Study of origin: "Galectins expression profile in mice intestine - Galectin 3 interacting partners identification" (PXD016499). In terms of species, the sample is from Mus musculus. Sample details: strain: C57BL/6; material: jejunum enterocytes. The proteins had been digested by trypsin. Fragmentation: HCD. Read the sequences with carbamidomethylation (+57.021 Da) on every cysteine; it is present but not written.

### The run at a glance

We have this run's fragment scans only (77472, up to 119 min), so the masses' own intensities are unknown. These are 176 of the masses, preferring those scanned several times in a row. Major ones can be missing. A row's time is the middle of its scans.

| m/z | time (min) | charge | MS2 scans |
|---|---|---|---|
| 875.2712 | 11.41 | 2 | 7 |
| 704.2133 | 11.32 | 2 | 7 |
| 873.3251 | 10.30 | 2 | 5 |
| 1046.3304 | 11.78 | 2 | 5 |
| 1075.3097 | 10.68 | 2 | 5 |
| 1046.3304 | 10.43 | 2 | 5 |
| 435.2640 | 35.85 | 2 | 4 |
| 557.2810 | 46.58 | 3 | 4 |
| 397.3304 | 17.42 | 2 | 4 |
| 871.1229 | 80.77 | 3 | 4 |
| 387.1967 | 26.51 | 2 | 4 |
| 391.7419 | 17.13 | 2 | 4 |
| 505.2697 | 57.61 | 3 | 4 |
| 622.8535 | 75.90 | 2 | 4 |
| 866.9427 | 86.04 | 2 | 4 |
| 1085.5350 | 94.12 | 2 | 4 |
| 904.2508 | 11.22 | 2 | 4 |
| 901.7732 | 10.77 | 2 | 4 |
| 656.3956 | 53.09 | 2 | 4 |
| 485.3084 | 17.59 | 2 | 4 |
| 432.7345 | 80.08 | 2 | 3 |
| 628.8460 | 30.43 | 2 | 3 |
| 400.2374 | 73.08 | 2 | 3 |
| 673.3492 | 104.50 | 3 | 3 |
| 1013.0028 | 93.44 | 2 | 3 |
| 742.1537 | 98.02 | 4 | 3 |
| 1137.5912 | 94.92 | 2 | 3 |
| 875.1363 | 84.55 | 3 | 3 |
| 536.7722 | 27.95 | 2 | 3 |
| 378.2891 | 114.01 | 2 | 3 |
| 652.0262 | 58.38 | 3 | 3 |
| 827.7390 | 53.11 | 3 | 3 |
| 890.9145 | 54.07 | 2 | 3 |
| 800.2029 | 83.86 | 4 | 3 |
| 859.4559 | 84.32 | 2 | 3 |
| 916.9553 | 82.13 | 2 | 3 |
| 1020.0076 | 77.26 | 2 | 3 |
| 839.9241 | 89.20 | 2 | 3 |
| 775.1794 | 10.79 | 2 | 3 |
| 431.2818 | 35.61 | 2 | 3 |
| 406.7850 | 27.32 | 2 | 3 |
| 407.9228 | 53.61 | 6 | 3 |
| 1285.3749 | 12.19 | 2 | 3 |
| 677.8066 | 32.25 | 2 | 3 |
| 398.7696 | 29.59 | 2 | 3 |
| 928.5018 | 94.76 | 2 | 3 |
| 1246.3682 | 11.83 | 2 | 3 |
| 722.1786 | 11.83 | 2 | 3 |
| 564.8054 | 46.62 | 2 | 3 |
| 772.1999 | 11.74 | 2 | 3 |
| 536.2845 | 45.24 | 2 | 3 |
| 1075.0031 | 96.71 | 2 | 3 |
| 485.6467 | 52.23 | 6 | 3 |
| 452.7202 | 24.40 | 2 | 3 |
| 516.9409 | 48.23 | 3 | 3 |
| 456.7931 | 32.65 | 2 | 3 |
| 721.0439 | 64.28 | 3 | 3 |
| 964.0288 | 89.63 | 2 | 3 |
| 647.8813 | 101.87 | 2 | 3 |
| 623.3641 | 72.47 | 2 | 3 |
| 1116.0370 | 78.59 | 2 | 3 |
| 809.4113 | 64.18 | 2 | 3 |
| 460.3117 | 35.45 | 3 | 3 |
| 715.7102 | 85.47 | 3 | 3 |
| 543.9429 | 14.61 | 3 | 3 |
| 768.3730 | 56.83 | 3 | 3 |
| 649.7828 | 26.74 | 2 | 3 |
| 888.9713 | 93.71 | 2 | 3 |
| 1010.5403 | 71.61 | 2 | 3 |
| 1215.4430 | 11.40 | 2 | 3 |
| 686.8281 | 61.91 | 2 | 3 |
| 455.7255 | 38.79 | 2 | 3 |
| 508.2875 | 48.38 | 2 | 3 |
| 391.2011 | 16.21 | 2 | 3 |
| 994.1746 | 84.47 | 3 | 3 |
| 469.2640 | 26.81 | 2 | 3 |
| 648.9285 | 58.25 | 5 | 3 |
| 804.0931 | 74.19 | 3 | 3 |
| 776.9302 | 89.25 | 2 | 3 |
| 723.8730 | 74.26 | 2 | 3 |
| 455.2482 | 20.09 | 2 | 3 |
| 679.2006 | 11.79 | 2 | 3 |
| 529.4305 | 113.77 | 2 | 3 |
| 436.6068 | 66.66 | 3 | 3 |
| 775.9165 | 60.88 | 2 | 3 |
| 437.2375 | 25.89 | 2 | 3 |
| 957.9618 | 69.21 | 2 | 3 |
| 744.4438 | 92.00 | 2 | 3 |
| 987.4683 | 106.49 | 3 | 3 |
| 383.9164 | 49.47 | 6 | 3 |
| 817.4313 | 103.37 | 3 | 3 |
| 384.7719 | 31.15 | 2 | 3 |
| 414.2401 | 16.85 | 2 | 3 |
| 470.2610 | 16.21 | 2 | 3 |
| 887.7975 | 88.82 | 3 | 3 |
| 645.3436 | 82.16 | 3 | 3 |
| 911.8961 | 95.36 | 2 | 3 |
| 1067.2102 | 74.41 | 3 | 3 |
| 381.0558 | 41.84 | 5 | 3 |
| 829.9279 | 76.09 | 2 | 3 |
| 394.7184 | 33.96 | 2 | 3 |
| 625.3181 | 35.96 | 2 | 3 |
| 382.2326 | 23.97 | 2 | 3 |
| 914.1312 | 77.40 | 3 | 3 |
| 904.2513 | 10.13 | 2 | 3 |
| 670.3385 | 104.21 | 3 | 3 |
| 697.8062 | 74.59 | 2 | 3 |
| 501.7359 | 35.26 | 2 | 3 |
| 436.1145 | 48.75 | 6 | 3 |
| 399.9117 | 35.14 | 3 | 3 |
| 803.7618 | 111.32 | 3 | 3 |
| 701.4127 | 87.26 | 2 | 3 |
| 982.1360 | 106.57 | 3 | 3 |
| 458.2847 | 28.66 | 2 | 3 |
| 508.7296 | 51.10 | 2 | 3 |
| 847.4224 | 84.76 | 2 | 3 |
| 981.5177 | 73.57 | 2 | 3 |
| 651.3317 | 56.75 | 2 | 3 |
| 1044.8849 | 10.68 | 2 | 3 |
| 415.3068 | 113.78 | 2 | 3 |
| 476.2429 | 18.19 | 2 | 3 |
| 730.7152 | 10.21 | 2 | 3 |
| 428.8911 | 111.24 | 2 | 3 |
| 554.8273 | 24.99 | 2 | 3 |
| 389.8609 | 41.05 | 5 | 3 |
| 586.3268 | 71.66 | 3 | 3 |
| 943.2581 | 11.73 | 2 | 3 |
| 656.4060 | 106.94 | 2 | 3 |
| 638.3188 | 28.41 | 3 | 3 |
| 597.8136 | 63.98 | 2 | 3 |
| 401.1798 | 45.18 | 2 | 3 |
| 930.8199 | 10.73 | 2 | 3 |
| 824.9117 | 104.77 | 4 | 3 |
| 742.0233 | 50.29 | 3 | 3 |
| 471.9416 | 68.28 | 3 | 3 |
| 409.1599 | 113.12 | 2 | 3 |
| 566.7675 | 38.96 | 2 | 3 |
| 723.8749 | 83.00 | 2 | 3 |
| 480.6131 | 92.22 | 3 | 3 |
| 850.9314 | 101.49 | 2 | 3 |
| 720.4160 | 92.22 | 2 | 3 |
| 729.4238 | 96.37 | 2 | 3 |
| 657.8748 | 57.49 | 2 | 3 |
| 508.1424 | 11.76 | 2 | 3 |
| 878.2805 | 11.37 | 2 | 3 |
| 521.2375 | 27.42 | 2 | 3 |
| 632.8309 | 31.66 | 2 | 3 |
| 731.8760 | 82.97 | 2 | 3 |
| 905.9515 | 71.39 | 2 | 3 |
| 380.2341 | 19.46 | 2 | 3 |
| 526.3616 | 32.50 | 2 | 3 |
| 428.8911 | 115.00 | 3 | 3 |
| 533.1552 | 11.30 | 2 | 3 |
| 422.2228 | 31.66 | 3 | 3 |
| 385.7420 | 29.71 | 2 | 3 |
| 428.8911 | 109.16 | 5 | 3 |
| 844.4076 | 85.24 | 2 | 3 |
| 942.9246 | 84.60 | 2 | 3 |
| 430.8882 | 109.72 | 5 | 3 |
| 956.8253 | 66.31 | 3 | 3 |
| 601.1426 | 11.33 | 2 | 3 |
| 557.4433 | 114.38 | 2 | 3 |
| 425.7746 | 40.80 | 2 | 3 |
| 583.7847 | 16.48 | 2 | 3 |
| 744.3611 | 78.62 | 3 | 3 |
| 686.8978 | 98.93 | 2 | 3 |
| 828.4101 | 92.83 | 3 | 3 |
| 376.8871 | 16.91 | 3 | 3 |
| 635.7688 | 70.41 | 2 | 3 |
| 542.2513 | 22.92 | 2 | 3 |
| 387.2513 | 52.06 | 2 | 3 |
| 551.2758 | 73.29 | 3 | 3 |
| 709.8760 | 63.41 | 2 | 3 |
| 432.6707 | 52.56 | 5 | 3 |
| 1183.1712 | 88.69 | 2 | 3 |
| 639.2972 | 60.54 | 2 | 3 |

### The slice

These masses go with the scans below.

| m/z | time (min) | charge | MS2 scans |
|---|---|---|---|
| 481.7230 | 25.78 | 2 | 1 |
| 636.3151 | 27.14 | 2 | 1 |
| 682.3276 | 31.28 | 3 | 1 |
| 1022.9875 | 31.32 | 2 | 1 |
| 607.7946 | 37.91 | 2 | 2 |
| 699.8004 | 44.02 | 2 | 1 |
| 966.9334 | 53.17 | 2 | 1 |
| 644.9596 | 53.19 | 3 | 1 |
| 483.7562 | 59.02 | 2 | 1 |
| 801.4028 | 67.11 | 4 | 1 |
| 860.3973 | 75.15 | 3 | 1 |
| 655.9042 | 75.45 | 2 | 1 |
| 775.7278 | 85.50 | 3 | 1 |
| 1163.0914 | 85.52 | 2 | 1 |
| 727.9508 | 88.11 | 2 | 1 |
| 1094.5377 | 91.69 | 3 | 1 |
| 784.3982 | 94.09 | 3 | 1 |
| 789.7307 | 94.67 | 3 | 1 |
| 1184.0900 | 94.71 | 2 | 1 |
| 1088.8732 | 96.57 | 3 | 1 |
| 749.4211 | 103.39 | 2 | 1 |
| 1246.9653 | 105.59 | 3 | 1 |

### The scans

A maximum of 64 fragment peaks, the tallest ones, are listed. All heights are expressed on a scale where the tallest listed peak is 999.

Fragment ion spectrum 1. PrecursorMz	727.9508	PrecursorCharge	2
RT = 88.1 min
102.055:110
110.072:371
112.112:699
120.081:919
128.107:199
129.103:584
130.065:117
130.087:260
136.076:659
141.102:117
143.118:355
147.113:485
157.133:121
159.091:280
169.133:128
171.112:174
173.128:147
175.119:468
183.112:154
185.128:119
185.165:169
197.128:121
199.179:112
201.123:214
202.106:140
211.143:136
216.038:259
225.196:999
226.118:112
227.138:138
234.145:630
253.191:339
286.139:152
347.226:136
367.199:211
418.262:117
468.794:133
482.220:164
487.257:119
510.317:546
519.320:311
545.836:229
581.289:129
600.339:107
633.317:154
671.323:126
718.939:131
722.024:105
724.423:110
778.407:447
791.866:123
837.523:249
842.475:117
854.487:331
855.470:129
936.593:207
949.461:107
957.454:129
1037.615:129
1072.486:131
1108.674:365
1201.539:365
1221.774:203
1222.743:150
Interpretation: no reliable match

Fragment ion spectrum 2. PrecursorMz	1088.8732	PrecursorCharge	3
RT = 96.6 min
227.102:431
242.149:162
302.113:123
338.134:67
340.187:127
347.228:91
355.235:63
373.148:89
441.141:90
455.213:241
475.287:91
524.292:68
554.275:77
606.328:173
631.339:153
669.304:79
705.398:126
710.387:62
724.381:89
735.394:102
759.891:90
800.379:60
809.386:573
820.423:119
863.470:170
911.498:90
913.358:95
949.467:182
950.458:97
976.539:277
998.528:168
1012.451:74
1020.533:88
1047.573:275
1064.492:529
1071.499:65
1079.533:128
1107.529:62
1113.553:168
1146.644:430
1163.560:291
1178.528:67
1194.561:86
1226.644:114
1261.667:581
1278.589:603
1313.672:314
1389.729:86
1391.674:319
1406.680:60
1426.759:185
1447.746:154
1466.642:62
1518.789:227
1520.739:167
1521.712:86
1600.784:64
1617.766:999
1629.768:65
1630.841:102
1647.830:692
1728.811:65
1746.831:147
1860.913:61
Interpretation: IQLWGHQIAVDWAEPEIDVDEDVMQTVK
Estimated confidence: very high
Alternative assignments: nothing close
Fragment ions:
  227.102 internal-EP
  242.149 b2
  302.113 internal-DW
  340.187 internal-PEI
  347.228 y3
  355.235 b3
  373.148 internal-DWA
  455.213 internal-PEID
  475.287 y4
  524.292 b9^2+
  606.328 y5
  631.339 b11^2+
  705.398 y6
  724.381 b12^2+
  735.394 b6
  759.891 b13^2+
  800.379 y14-H2O^2+
  809.386 y14^2+
  820.423 y7
  949.467 y8
  976.539 b8
  1047.573 b9
  1064.492 y9
  1146.644 b10
  1163.560 y10
  1261.667 b11
  1278.589 y11
  1391.674 y12
  1447.746 b12
  1518.789 b13
  1617.766 y14
  1647.830 b14
  1728.811 y15-H2O
  1746.831 y15

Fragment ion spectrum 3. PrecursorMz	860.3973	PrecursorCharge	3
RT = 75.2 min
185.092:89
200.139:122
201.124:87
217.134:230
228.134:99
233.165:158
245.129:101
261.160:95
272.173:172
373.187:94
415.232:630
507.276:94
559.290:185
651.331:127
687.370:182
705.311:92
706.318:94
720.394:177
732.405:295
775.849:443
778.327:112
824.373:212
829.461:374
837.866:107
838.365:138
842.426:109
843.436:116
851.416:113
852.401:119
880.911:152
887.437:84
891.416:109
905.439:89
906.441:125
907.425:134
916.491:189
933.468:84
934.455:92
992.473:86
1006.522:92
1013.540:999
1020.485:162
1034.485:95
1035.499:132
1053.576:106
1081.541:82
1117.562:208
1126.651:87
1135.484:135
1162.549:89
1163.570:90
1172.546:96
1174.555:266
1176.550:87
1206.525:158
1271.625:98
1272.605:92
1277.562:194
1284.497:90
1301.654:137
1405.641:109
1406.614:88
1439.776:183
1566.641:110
Interpretation: GIFCHYLEDAAQ[Deamidated]CPSPPSYIPR
Estimated confidence: high
Alternative assignments: GIFCHYLEDAAQCPSPPSYIPR at M+1 [very low]
A deamidated peptide is hard to tell from a heavier isotope of the unmodified one.
Fragment ions under the best match:
  272.173 y2
  415.232 y7^2+
  507.276 y9^2+
  732.405 y6
  778.327 b6
  829.461 y7
  891.416 b7
  916.491 y8
  1013.540 y9
  1135.484 b9
  1206.525 b10
  1277.562 b11
  1406.614 b12
  1566.641 b13

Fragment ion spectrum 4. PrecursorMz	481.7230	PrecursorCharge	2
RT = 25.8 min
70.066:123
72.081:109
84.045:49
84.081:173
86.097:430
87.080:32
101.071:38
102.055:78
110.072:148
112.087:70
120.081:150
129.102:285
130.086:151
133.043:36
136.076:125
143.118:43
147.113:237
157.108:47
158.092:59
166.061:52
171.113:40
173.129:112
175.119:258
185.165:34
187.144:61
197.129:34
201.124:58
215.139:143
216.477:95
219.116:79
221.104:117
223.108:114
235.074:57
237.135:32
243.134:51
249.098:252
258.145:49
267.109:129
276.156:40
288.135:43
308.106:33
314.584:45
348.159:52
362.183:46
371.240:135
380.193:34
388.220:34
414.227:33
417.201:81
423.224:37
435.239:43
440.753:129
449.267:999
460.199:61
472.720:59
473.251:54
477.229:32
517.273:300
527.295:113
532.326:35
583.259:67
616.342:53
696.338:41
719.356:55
Interpretation: EHICFEK
Estimated confidence: very high
Alternative assignments: nothing close
Fragment ions:
  84.045 imm E-H2O
  84.081 imm K-NH3
  86.097 imm L/I
  102.055 a1
  110.072 imm H
  120.081 imm F
  129.102 y1-H2O
  130.086 y1-NH3
  133.043 imm C(cam)
  147.113 y1
  249.098 b2-H2O
  258.145 y2-H2O
  267.109 b2
  276.156 y2
  362.183 b3-H2O
  380.193 b3
  417.201 y6^2+
  423.224 y3
  472.720 precursor-H2O^2+
  583.259 y4
  696.338 y5

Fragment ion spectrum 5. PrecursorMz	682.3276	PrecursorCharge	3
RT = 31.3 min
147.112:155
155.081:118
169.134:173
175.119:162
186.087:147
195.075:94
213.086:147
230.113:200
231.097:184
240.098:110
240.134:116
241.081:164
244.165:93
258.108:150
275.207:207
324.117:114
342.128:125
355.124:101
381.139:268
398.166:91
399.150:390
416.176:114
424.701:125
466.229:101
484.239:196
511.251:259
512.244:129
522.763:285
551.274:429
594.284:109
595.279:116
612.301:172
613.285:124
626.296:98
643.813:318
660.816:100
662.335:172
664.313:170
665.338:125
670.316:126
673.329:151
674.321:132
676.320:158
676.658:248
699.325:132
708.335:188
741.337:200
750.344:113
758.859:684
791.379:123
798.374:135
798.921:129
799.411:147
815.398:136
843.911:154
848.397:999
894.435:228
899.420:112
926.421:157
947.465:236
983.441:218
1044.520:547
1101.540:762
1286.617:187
Interpretation: QETGITEGQGPVGEEEEKK
Estimated confidence: very high
Alternative assignments: nothing close
Fragment ions:
  147.112 y1
  155.081 internal-GP
  186.087 internal-GQ
  213.086 internal-ET-H2O
  230.113 a2
  231.097 internal-ET
  240.098 b2-H2O
  241.081 b2-NH3
  258.108 b2
  275.207 y2
  342.128 b3-NH3
  398.166 b4-H2O
  399.150 b4-NH3
  416.176 b4
  424.701 y7^2+
  511.251 b5-H2O
  522.763 y9^2+
  551.274 y10^2+
  612.301 b6-H2O
  613.285 b6-NH3
  643.813 y12^2+
  662.335 y5
  676.320 precursor-H2O^3+
  676.658 precursor-H2O^3+ isotope
  699.325 y13-H2O^2+
  708.335 y13^2+
  741.337 b7-H2O
  750.344 y14-NH3^2+
  758.859 y14^2+
  791.379 y6
  815.398 y15^2+
  843.911 y16^2+
  848.397 y7
  894.435 y17^2+
  926.421 b9-H2O
  947.465 y8
  983.441 b10-H2O
  1044.520 y9
  1101.540 y10
  1286.617 y12

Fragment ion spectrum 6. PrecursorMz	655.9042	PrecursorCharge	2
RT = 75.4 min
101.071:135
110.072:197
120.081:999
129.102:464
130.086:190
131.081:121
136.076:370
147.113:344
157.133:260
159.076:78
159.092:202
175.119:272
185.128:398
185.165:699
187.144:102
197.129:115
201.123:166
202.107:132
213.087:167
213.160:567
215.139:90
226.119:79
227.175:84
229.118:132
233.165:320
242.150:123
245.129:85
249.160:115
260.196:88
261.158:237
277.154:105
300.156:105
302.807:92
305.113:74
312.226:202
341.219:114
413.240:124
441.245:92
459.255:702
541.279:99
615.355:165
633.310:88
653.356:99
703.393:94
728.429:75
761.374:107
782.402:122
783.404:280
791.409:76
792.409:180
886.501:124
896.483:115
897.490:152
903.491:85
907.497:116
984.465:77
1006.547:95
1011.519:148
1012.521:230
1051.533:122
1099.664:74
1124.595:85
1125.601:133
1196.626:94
Interpretation: LVVLSALGVPGTGK
Estimated confidence: very high
Alternative assignments: nothing close
Fragment ions:
  129.102 y1-H2O
  130.086 y1-NH3
  147.113 y1
  185.165 a2
  213.160 b2
  242.150 internal-ALG
  312.226 b3
  341.219 internal-ALGV
  441.245 y5-H2O
  459.255 y5
  615.355 y7
  728.429 y8
  886.501 y10

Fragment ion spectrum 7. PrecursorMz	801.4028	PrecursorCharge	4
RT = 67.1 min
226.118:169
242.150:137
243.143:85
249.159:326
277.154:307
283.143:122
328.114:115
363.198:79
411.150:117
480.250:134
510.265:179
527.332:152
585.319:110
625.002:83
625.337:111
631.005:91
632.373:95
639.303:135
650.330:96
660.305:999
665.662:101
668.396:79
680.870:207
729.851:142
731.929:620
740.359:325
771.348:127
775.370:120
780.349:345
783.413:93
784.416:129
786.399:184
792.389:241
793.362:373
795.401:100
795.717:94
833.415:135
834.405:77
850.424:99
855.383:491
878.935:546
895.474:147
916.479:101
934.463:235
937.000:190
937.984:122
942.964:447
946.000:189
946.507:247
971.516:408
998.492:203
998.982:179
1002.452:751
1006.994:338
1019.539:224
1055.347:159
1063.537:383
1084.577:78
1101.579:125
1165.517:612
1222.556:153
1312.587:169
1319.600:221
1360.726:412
Interpretation: REIKPPFKPAVAQPDDTFYFDTEFTSR
Estimated confidence: high
Alternative assignments: nothing close
Fragment ions:
  242.150 internal-AVA
  328.114 internal-PDD
  363.198 y3
  510.265 y4
  527.332 b4
  631.005 b17^3+
  632.373 b11^2+
  639.303 y5
  731.929 b13^2+
  740.359 y6
  783.413 b20^3+
  855.383 y7
  895.474 b16^2+
  937.000 b17-H2O^2+
  946.000 b17^2+
  946.507 b17^2+ isotope
  1002.452 y8
  1019.539 b18^2+
  1165.517 y9
  1312.587 y10

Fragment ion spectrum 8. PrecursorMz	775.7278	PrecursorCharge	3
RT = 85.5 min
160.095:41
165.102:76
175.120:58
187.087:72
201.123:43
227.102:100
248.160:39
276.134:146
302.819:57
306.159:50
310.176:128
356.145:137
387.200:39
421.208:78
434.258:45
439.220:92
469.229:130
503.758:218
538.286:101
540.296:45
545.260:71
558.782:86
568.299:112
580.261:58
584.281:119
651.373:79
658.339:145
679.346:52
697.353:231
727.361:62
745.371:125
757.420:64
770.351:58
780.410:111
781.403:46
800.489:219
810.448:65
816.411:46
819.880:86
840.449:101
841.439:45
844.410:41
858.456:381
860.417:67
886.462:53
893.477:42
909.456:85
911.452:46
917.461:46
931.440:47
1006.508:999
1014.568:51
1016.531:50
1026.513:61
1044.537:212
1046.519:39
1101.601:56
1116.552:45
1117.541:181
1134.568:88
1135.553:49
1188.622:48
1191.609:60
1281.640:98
Interpretation: SAEKEISLWFQPEELVEYK
Estimated confidence: very high
Alternative assignments: nothing close
Fragment ions:
  201.123 internal-IS
  227.102 internal-PE
  276.134 internal-FQ
  310.176 y2
  356.145 internal-PEE
  387.200 internal-SLW
  421.208 y3-H2O
  439.220 y3
  469.229 internal-PEEL
  503.758 y8^2+
  538.286 y4
  545.260 b5
  558.782 y9-H2O^2+
  568.299 internal-PEELV
  651.373 y5
  658.339 b6
  727.361 b7-H2O
  745.371 b7
  780.410 y6
  840.449 b8-H2O
  841.439 b8-NH3
  858.456 b8
  909.456 y7
  1006.508 y8
  1026.513 b9-H2O
  1044.537 b9
  1116.552 y9-H2O
  1117.541 y9-NH3
  1134.568 y9
  1191.609 b10
  1281.640 y10

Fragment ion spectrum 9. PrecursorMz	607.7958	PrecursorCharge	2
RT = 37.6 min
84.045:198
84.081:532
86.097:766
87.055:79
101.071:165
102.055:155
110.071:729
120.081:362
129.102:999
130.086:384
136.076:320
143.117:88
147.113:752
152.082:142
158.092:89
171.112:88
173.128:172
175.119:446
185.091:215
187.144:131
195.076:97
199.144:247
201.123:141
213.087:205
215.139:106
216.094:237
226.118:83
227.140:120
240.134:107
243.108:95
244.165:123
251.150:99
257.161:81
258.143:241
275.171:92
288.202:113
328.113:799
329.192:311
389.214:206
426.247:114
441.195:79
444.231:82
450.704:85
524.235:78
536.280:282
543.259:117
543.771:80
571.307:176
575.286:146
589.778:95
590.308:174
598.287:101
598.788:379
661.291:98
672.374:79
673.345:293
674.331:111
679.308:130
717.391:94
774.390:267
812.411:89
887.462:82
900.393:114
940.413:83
Interpretation: [Delta:H(2)C(2)]-EGDLTHFNQK
Estimated confidence: high
Alternative assignments: nothing close
Fragment ions:
  84.045 imm E-H2O
  84.081 imm K-NH3
  86.097 imm L/I
  87.055 imm N
  101.071 imm Q
  102.055 imm E
  110.071 imm H
  120.081 imm F
  129.102 y1-H2O
  130.086 y1-NH3
  147.113 y1
  185.091 a2
  187.144 internal-LT-CO
  195.076 b2-H2O
  213.087 b2
  215.139 internal-LT
  243.108 internal-NQ
  257.161 y2-H2O
  258.143 y2-NH3
  275.171 y2
  328.113 b3
  389.214 y3
  441.195 b4
  524.235 b5-H2O
  536.280 y4
  598.788 precursor-H2O^2+
  661.291 b6-H2O
  673.345 y5
  679.308 b6
  774.390 y6
  887.462 y7
  940.413 b8

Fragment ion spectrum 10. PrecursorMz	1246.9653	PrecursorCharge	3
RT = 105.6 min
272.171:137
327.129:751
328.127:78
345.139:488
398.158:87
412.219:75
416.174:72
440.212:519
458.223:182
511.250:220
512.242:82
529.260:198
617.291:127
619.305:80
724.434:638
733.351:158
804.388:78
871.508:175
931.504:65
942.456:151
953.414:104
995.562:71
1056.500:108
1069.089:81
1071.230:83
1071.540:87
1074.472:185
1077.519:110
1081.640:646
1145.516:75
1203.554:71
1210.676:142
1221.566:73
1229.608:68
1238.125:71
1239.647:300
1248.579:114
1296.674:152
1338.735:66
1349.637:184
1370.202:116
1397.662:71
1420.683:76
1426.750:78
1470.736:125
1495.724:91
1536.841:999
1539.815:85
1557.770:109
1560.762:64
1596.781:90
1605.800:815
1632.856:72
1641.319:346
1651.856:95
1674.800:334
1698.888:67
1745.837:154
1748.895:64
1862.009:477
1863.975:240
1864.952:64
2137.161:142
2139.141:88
Interpretation: DQTIAPSSSLFNPEDFKPLDPTQEPIFPPELLR
Estimated confidence: very high
Alternative assignments: nothing close
Fragment ions:
  327.129 b3-H2O
  345.139 b3
  440.212 b4-H2O
  458.223 b4
  511.250 b5-H2O
  512.242 b5-NH3
  529.260 b5
  617.291 internal-PEDFK
  619.305 internal-PSSSLF
  724.434 y6
  871.508 y7
  931.504 y16^2+
  995.562 y17^2+
  1069.089 y18^2+
  1081.640 y9
  1210.676 y10
  1239.647 y21^2+
  1296.674 y22^2+
  1338.735 y11
  1370.202 y23^2+
  1426.750 y24^2+
  1536.841 y13
  1596.781 b29-NH3^2+
  1605.800 y28^2+
  1641.319 y29^2+
  1651.856 y14
  1862.009 y16
  2137.161 y18

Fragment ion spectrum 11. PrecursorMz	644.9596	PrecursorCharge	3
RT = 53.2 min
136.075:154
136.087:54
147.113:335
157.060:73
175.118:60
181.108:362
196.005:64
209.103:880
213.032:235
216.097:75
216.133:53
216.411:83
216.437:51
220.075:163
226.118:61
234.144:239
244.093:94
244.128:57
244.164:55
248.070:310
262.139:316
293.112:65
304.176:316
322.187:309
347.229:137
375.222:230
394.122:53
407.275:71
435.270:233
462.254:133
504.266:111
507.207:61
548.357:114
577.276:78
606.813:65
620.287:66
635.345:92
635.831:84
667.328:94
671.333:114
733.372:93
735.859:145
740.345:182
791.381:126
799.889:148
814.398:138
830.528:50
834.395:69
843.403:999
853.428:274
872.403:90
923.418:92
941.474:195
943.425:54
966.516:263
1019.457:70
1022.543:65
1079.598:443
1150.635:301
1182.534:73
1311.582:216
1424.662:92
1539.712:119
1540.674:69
Interpretation: SCSQEERIEFYELDK
Estimated confidence: very high
Alternative assignments: nothing close
Fragment ions:
  136.075 imm Y
  147.113 y1
  220.075 a2
  244.128 y2-H2O
  248.070 b2
  262.139 y2
  375.222 y3
  504.266 y4
  606.813 y9^2+
  667.328 y5
  671.333 y10^2+
  735.859 y11^2+
  791.381 y12-NH3^2+
  799.889 y12^2+
  814.398 y6
  834.395 y13-H2O^2+
  843.403 y13^2+
  923.418 y14^2+
Probably co-isolated: HALIIYDDLSK (2+), giving b2 209.103, y2 234.144, b3 322.187, y3 347.229, b4 435.270, y4 462.254, b5 548.357, y6 740.345, y7 853.428, b8 941.474, y8 966.516, y9 1079.598, y10 1150.635

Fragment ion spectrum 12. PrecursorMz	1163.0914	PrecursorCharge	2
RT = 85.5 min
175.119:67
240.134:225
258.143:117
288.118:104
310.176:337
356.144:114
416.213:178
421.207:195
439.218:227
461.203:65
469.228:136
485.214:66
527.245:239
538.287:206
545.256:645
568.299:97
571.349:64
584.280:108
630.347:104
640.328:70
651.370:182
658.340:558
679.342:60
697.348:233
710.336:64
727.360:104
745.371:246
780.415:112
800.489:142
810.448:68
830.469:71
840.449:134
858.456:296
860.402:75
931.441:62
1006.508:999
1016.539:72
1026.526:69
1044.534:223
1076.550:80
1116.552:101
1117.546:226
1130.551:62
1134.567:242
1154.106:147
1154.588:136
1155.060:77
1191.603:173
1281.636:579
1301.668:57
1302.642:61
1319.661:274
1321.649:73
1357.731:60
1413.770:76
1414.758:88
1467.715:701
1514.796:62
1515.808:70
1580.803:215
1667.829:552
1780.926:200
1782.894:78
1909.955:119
The same neutral mass as scan 8, in a different charge state and at about the same time. Recurring here: scan 8's y2, y3, y4, y5, y6, y8, y9 and y10.
Interpretation: SAEKEISLWFQPEELVEYK
Estimated confidence: very high
Alternative assignments: nothing close
Fragment ions:
  240.134 internal-EK-H2O
  258.143 internal-EK
  288.118 b3
  310.176 y2
  356.144 internal-PEE
  416.213 b4
  421.207 y3-H2O
  439.218 y3
  469.228 internal-PEEL
  527.245 b5-H2O
  538.287 y4
  545.256 b5
  568.299 internal-PEELV
  630.347 a6
  640.328 b6-H2O
  651.370 y5
  658.340 b6
  727.360 b7-H2O
  745.371 b7
  780.415 y6
  840.449 b8-H2O
  858.456 b8
  1006.508 y8
  1016.539 a9
  1026.526 b9-H2O
  1044.534 b9
  1116.552 y9-H2O
  1117.546 y9-NH3
  1134.567 y9
  1191.603 b10
  1281.636 y10
  1302.642 b11-NH3
  1319.661 b11
  1467.715 y11
  1580.803 y12
  1667.829 y13
  1780.926 y14
  1909.955 y15

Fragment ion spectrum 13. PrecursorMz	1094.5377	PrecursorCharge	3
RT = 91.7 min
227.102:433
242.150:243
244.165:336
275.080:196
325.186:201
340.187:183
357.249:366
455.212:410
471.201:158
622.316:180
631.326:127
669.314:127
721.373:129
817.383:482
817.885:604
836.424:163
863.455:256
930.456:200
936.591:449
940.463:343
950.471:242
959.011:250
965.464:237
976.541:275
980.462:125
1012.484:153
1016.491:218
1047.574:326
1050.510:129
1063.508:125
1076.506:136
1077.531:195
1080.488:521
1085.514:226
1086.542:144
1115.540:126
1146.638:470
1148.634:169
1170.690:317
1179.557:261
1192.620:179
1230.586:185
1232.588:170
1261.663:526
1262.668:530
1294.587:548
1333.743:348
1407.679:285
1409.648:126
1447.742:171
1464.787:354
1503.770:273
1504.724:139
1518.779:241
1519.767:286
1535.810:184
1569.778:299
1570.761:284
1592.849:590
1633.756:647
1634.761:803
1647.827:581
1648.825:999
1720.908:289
Interpretation: IQLWGHQIAVDWAEPEIDVDEDVM[Oxidation]QTVK at M+1
Estimated confidence: very high
Alternative assignments: nothing close
Fragment ions:
  242.150 b2
  340.187 internal-PEI
  455.212 internal-PEID
  622.316 y5
  631.326 b11^2+
  817.383 y14^2+
  817.885 y14^2+ isotope
  836.424 y7
  863.455 b7
  965.464 y8
  976.541 b8
  1016.491 y9-CH4SO
  1047.574 b9
  1080.488 y9
  1146.638 b10
  1179.557 y10
  1230.586 y11-CH4SO
  1261.663 b11
  1262.668 b11 isotope
  1294.587 y11
  1407.679 y12
  1447.742 b12
  1518.779 b13
  1633.756 y14
  1634.761 y14 isotope
  1647.827 b14
  1648.825 b14 isotope

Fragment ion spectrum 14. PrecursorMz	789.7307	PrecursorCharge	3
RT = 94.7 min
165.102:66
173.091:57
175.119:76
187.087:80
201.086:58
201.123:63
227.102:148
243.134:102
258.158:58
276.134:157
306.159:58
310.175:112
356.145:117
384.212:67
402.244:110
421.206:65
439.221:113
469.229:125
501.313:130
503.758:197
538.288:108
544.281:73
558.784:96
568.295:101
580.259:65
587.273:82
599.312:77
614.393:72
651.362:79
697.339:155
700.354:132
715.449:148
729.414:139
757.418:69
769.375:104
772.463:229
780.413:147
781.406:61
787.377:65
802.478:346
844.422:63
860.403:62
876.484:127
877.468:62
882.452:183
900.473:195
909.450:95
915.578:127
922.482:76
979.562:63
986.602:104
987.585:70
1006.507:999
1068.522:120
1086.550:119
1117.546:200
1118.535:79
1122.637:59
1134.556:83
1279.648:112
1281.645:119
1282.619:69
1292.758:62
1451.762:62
Against scan 12, the neutral mass is about 42.00 Da heavier. The peaks in common include that scan's y2, y3, y4, y5, y6, y8, y9 and y10. Shifted by that mass: scan 12's b6 to 700.354, b7 to 787.377, b8 to 900.473, b9 to 1086.550.
Interpretation: [Acetyl]-SAEKEISLWFQPEELVEYK
Estimated confidence: high
Alternative assignments: nothing close
Fragment ions:
  173.091 a2
  201.086 b2
  201.123 internal-IS
  227.102 internal-PE
  243.134 internal-EI
  276.134 internal-FQ
  310.175 y2
  356.145 internal-PEE
  421.206 y3-H2O
  439.221 y3
  469.229 internal-PEEL
  503.758 y8^2+
  538.288 y4
  558.784 y9-H2O^2+
  568.295 internal-PEELV
  587.273 b5
  651.362 y5
  697.339 internal-PEELVE
  700.354 b6
  769.375 b7-H2O
  780.413 y6
  787.377 b7
  882.452 b8-H2O
  900.473 b8
  909.450 y7
  1006.507 y8
  1068.522 b9-H2O
  1086.550 b9
  1117.546 y9-NH3
  1134.556 y9
  1281.645 y10

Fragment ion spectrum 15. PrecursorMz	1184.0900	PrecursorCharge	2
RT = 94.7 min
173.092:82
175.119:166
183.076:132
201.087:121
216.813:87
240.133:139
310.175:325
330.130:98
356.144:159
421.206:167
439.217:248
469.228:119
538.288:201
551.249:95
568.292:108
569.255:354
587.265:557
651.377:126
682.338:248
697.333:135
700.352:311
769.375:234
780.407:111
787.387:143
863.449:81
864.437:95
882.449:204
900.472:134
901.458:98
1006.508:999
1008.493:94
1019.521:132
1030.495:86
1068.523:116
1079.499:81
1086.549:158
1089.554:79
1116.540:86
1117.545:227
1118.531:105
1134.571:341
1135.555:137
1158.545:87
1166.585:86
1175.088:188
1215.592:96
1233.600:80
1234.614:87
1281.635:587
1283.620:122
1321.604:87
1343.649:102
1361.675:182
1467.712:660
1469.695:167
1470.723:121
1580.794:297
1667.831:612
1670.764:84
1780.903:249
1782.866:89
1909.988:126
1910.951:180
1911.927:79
Same neutral mass as scan 14, at another charge and at about the same time. The peaks in common include that scan's y2, y3, y4, y5, y6, y8, y9 and y10.
Interpretation: [Acetyl]-SAEKEISLWFQPEELVEYK
Estimated confidence: high
Alternative assignments: nothing close
Fragment ions:
  173.092 a2
  183.076 b2-H2O
  201.087 b2
  310.175 y2
  330.130 b3
  356.144 internal-PEE
  421.206 y3-H2O
  439.217 y3
  469.228 internal-PEEL
  538.288 y4
  569.255 b5-H2O
  587.265 b5
  651.377 y5
  682.338 b6-H2O
  700.352 b6
  769.375 b7-H2O
  780.407 y6
  787.387 b7
  882.449 b8-H2O
  900.472 b8
  1006.508 y8
  1019.521 y16^2+
  1068.523 b9-H2O
  1086.549 b9
  1116.540 y9-H2O
  1117.545 y9-NH3
  1134.571 y9
  1175.088 precursor-H2O^2+
  1215.592 b10-H2O
  1233.600 b10
  1281.635 y10
  1343.649 b11-H2O
  1361.675 b11
  1467.712 y11
  1580.794 y12
  1667.831 y13
  1780.903 y14
  1909.988 y15
  1910.951 b16-H2O
  1911.927 b16-NH3

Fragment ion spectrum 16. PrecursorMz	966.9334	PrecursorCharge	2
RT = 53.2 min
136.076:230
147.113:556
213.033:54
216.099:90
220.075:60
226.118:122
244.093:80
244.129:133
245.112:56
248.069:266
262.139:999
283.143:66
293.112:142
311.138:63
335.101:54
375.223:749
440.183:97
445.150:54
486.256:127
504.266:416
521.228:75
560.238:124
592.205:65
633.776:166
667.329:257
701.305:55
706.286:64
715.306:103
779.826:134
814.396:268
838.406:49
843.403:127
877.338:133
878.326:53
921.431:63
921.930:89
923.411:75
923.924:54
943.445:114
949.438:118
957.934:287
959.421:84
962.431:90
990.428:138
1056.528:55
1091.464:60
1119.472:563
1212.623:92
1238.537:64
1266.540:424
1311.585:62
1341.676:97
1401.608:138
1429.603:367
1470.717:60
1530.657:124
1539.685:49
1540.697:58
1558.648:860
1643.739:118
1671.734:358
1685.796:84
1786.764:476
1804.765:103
Same neutral mass as scan 11, at another charge and at about the same time. The peaks in common include that scan's y1, y2, y3, y4, y5, y6, y13^2+ and y14^2+.
Interpretation: SCSQEERIEFYELDK
Estimated confidence: very high
Alternative assignments: nothing close
Fragment ions:
  136.076 imm Y
  147.113 y1
  216.099 internal-SQ
  220.075 a2
  244.129 y2-H2O
  245.112 y2-NH3
  248.069 b2
  262.139 y2
  283.143 internal-FY-CO
  293.112 internal-YE
  311.138 internal-FY
  335.101 b3
  375.223 y3
  440.183 internal-EFY
  445.150 b4-H2O
  486.256 y4-H2O
  504.266 y4
  560.238 b9^2+
  592.205 b5
  633.776 b10^2+
  667.329 y5
  715.306 b11^2+
  779.826 b12^2+
  814.396 y6
  843.403 y13^2+
  877.338 b7
  923.411 y14^2+
  943.445 y7
  957.934 precursor-H2O^2+
  962.431 a8
  990.428 b8
  1056.528 y8
  1119.472 b9
  1212.623 y9
  1238.537 a10
  1266.540 b10
  1341.676 y10
  1401.608 a11
  1429.603 b11
  1470.717 y11
  1530.657 a12
  1558.648 b12
  1643.739 a13
  1671.734 b13
  1685.796 y13
  1786.764 b14

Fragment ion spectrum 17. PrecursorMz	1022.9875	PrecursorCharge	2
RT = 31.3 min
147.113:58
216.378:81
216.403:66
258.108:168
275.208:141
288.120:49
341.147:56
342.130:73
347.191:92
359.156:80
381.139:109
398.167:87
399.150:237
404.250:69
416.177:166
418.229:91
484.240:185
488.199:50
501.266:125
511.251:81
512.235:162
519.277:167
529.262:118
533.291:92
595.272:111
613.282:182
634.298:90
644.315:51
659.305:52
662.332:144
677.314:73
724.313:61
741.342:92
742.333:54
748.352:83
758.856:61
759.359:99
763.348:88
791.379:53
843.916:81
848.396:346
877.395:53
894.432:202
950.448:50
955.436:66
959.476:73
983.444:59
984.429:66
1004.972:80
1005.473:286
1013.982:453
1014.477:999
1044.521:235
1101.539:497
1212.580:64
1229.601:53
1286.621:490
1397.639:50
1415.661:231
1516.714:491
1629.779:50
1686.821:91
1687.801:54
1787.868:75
Same neutral mass as scan 5, in a different charge state and at about the same time. Shared peaks include that scan's y6, y7, y9, y10, y12, y14^2+, y16^2+ and y17^2+.
Interpretation: QETGITEGQGPVGEEEEKK
Estimated confidence: very high
Alternative assignments: nothing close
Fragment ions:
  147.113 y1
  258.108 b2
  275.208 y2
  288.120 internal-ETG
  341.147 b3-H2O
  342.130 b3-NH3
  359.156 b3
  398.167 b4-H2O
  399.150 b4-NH3
  404.250 y3
  416.177 b4
  501.266 a5
  511.251 b5-H2O
  512.235 b5-NH3
  529.262 b5
  533.291 y4
  613.282 b6-NH3
  662.332 y5
  741.342 b7-H2O
  742.333 b7-NH3
  758.856 y14^2+
  759.359 b7
  791.379 y6
  843.916 y16^2+
  848.396 y7
  894.432 y17^2+
  950.448 y18-NH3^2+
  983.444 b10-H2O
  984.429 b10-NH3
  1013.982 precursor-H2O^2+
  1014.477 precursor-NH3^2+
  1044.521 y9
  1101.539 y10
  1212.580 y11-NH3
  1229.601 y11
  1286.621 y12
  1397.639 y13-H2O
  1415.661 y13
  1516.714 y14
  1629.779 y15
  1686.821 y16
  1787.868 y17

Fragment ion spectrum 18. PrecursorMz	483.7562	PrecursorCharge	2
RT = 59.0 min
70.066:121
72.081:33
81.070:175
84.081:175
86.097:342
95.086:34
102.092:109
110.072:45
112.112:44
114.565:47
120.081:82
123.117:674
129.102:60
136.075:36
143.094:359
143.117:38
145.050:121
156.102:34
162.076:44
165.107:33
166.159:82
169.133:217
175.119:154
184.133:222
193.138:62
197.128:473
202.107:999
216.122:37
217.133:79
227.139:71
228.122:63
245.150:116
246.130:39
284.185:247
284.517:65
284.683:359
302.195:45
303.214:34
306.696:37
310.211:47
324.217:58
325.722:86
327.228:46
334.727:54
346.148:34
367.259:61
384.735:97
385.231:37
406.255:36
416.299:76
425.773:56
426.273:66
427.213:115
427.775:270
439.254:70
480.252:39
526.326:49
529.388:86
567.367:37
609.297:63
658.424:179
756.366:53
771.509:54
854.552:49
Interpretation: IPFESAFR
Estimated confidence: high
Alternative assignments: nothing close
Fragment ions:
  70.066 imm P
  86.097 imm L/I
  120.081 imm F
  175.119 y1
  427.213 y7^2+
  480.252 y4
  609.297 y5
  756.366 y6

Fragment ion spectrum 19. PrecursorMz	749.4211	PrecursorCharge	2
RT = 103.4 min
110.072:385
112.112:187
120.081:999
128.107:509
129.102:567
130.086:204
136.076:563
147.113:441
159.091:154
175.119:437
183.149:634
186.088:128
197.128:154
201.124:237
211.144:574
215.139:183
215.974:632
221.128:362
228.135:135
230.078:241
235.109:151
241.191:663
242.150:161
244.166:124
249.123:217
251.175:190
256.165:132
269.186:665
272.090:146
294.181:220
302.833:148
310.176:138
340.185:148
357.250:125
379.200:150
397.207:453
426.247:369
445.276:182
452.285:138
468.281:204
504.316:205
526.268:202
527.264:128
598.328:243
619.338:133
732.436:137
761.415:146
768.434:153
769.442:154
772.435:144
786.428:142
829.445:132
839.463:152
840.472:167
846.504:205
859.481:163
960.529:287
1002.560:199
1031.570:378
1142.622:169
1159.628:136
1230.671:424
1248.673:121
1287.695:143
Interpretation: [Delta:H(2)C(2)]-LAEGVQLLCLIDK
Estimated confidence: high
Alternative assignments: nothing close
Fragment ions:
  112.112 a1
  129.102 y1-H2O
  130.086 y1-NH3
  147.113 y1
  183.149 a2
  211.144 b2
  340.185 b3
  379.200 b4-H2O
  397.207 b4
  761.415 y6
  1002.560 y8
  1287.695 y11

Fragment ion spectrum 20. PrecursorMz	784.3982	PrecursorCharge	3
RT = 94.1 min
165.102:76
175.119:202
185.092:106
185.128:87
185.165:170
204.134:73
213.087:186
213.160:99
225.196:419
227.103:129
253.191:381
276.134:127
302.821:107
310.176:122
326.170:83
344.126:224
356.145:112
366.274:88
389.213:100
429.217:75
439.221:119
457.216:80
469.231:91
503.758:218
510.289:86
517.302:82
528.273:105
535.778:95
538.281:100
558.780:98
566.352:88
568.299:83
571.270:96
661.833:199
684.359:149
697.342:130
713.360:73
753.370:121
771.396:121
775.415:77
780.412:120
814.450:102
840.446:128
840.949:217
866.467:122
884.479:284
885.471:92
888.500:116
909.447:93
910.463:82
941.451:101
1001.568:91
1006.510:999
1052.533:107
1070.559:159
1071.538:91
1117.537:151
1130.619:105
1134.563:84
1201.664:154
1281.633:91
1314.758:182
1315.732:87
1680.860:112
Relative to scan 12, this peptide measures about 26.00 Da heavier. Recurring here: that scan's y2, y3, y4, y6, y8, y9 and y10. Shifted by that mass: scan 12's b5 to 571.270, b6 to 684.359, b8 to 884.479, b9 to 1070.559.
Interpretation: [Delta:H(2)C(2)]-SAEKEISLWFQPEELVEYK
Estimated confidence: moderate
Alternative assignments: nothing close
Fragment ions:
  185.092 b2
  185.165 internal-LV-CO
  213.160 internal-LV
  227.103 internal-PE
  276.134 internal-FQ
  310.176 y2
  356.145 internal-PEE
  439.221 y3
  469.231 internal-PEEL
  503.758 y8^2+
  535.778 b9^2+
  538.281 y4
  558.780 y9-H2O^2+
  568.299 internal-PEELV
  571.270 b5
  684.359 b6
  697.342 internal-PEELVE
  713.360 b12-NH3^2+
  753.370 b7-H2O
  771.396 b7
  780.412 y6
  866.467 b8-H2O
  884.479 b8
  909.447 y7
  1006.510 y8
  1052.533 b9-H2O
  1070.559 b9
  1117.537 y9-NH3
  1134.563 y9
  1281.633 y10

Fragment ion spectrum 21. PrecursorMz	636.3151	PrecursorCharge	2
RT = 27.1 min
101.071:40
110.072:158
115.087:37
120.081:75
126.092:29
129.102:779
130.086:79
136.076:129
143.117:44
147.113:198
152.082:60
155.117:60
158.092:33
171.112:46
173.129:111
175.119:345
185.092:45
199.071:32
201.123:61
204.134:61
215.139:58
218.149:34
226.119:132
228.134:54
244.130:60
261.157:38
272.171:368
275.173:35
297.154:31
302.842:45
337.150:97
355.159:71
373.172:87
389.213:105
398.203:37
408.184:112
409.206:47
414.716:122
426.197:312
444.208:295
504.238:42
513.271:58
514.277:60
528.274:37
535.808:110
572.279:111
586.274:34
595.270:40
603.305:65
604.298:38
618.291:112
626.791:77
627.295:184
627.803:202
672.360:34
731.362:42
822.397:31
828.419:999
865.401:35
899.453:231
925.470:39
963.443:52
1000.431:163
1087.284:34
Interpretation: EDKAPQVDVDR
Estimated confidence: very high
Alternative assignments: nothing close
Fragment ions:
  101.071 imm Q
  158.092 y1-NH3
  175.119 y1
  226.119 internal-PQ
  228.134 internal-QV
  244.130 internal-DK
  297.154 internal-APQ
  355.159 b3-H2O
  373.172 b3
  389.213 y3
  414.716 y7^2+
  426.197 b4-H2O
  444.208 b4
  504.238 y4
  514.277 y9^2+
  586.274 y5-NH3
  603.305 y5
  627.803 precursor-NH3^2+
  731.362 y6
  828.419 y7
  865.401 b8-H2O
  899.453 y8

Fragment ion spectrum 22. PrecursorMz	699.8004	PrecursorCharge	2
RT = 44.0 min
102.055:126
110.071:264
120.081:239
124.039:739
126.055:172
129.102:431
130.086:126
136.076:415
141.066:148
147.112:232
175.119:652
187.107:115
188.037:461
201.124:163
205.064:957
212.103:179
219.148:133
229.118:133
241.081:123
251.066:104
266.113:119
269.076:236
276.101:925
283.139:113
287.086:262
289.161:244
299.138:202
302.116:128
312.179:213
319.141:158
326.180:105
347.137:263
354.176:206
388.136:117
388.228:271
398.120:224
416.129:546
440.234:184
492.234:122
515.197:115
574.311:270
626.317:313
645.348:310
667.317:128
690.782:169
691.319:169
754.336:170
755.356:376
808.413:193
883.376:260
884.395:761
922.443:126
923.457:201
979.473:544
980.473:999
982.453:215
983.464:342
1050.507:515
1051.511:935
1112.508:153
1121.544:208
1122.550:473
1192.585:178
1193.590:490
Interpretation: [Acetyl]-EDEVEEWQHR
Estimated confidence: low
Alternative assignments: nothing close
Fragment ions:
  102.055 imm E
  110.071 imm H
  175.119 y1
  269.076 b2-H2O
  287.086 b2
  312.179 y2
  388.136 a3
  398.120 b3-H2O
  416.129 b3
  440.234 y3
  492.234 y7^2+
  515.197 b4
  626.317 y4
  755.356 y5
  884.395 y6
  983.464 y7
  1112.508 y8

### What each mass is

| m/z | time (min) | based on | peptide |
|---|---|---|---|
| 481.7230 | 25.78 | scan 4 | EHICFEK |
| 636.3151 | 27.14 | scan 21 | EDKAPQVDVDR |
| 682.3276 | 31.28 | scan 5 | QETGITEGQGPVGEEEEKK |
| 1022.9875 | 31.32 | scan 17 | QETGITEGQGPVGEEEEKK |
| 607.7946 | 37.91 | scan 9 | [Delta:H(2)C(2)]-EGDLTHFNQK |
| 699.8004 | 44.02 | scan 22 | [Acetyl]-EDEVEEWQHR (uncertain) |
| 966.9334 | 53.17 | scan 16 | SCSQEERIEFYELDK |
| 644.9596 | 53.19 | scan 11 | SCSQEERIEFYELDK |
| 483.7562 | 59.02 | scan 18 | IPFESAFR |
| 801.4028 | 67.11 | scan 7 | REIKPPFKPAVAQPDDTFYFDTEFTSR |
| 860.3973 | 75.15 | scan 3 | GIFCHYLEDAAQ[Deamidated]CPSPPSYIPR |
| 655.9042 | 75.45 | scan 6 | LVVLSALGVPGTGK |
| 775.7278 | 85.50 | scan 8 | SAEKEISLWFQPEELVEYK |
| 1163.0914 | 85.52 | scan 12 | SAEKEISLWFQPEELVEYK |
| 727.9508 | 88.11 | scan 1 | unlabelled |
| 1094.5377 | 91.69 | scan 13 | IQLWGHQIAVDWAEPEIDVDEDVM[Oxidation]QTVK at M+1 |
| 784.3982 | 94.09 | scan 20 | [Delta:H(2)C(2)]-SAEKEISLWFQPEELVEYK (uncertain) |
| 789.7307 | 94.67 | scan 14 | [Acetyl]-SAEKEISLWFQPEELVEYK |
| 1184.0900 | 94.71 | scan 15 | [Acetyl]-SAEKEISLWFQPEELVEYK |
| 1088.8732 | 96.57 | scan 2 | IQLWGHQIAVDWAEPEIDVDEDVMQTVK |
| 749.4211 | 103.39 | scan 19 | [Delta:H(2)C(2)]-LAEGVQLLCLIDK |
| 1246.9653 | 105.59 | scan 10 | DQTIAPSSSLFNPEDFKPLDPTQEPIFPPELLR |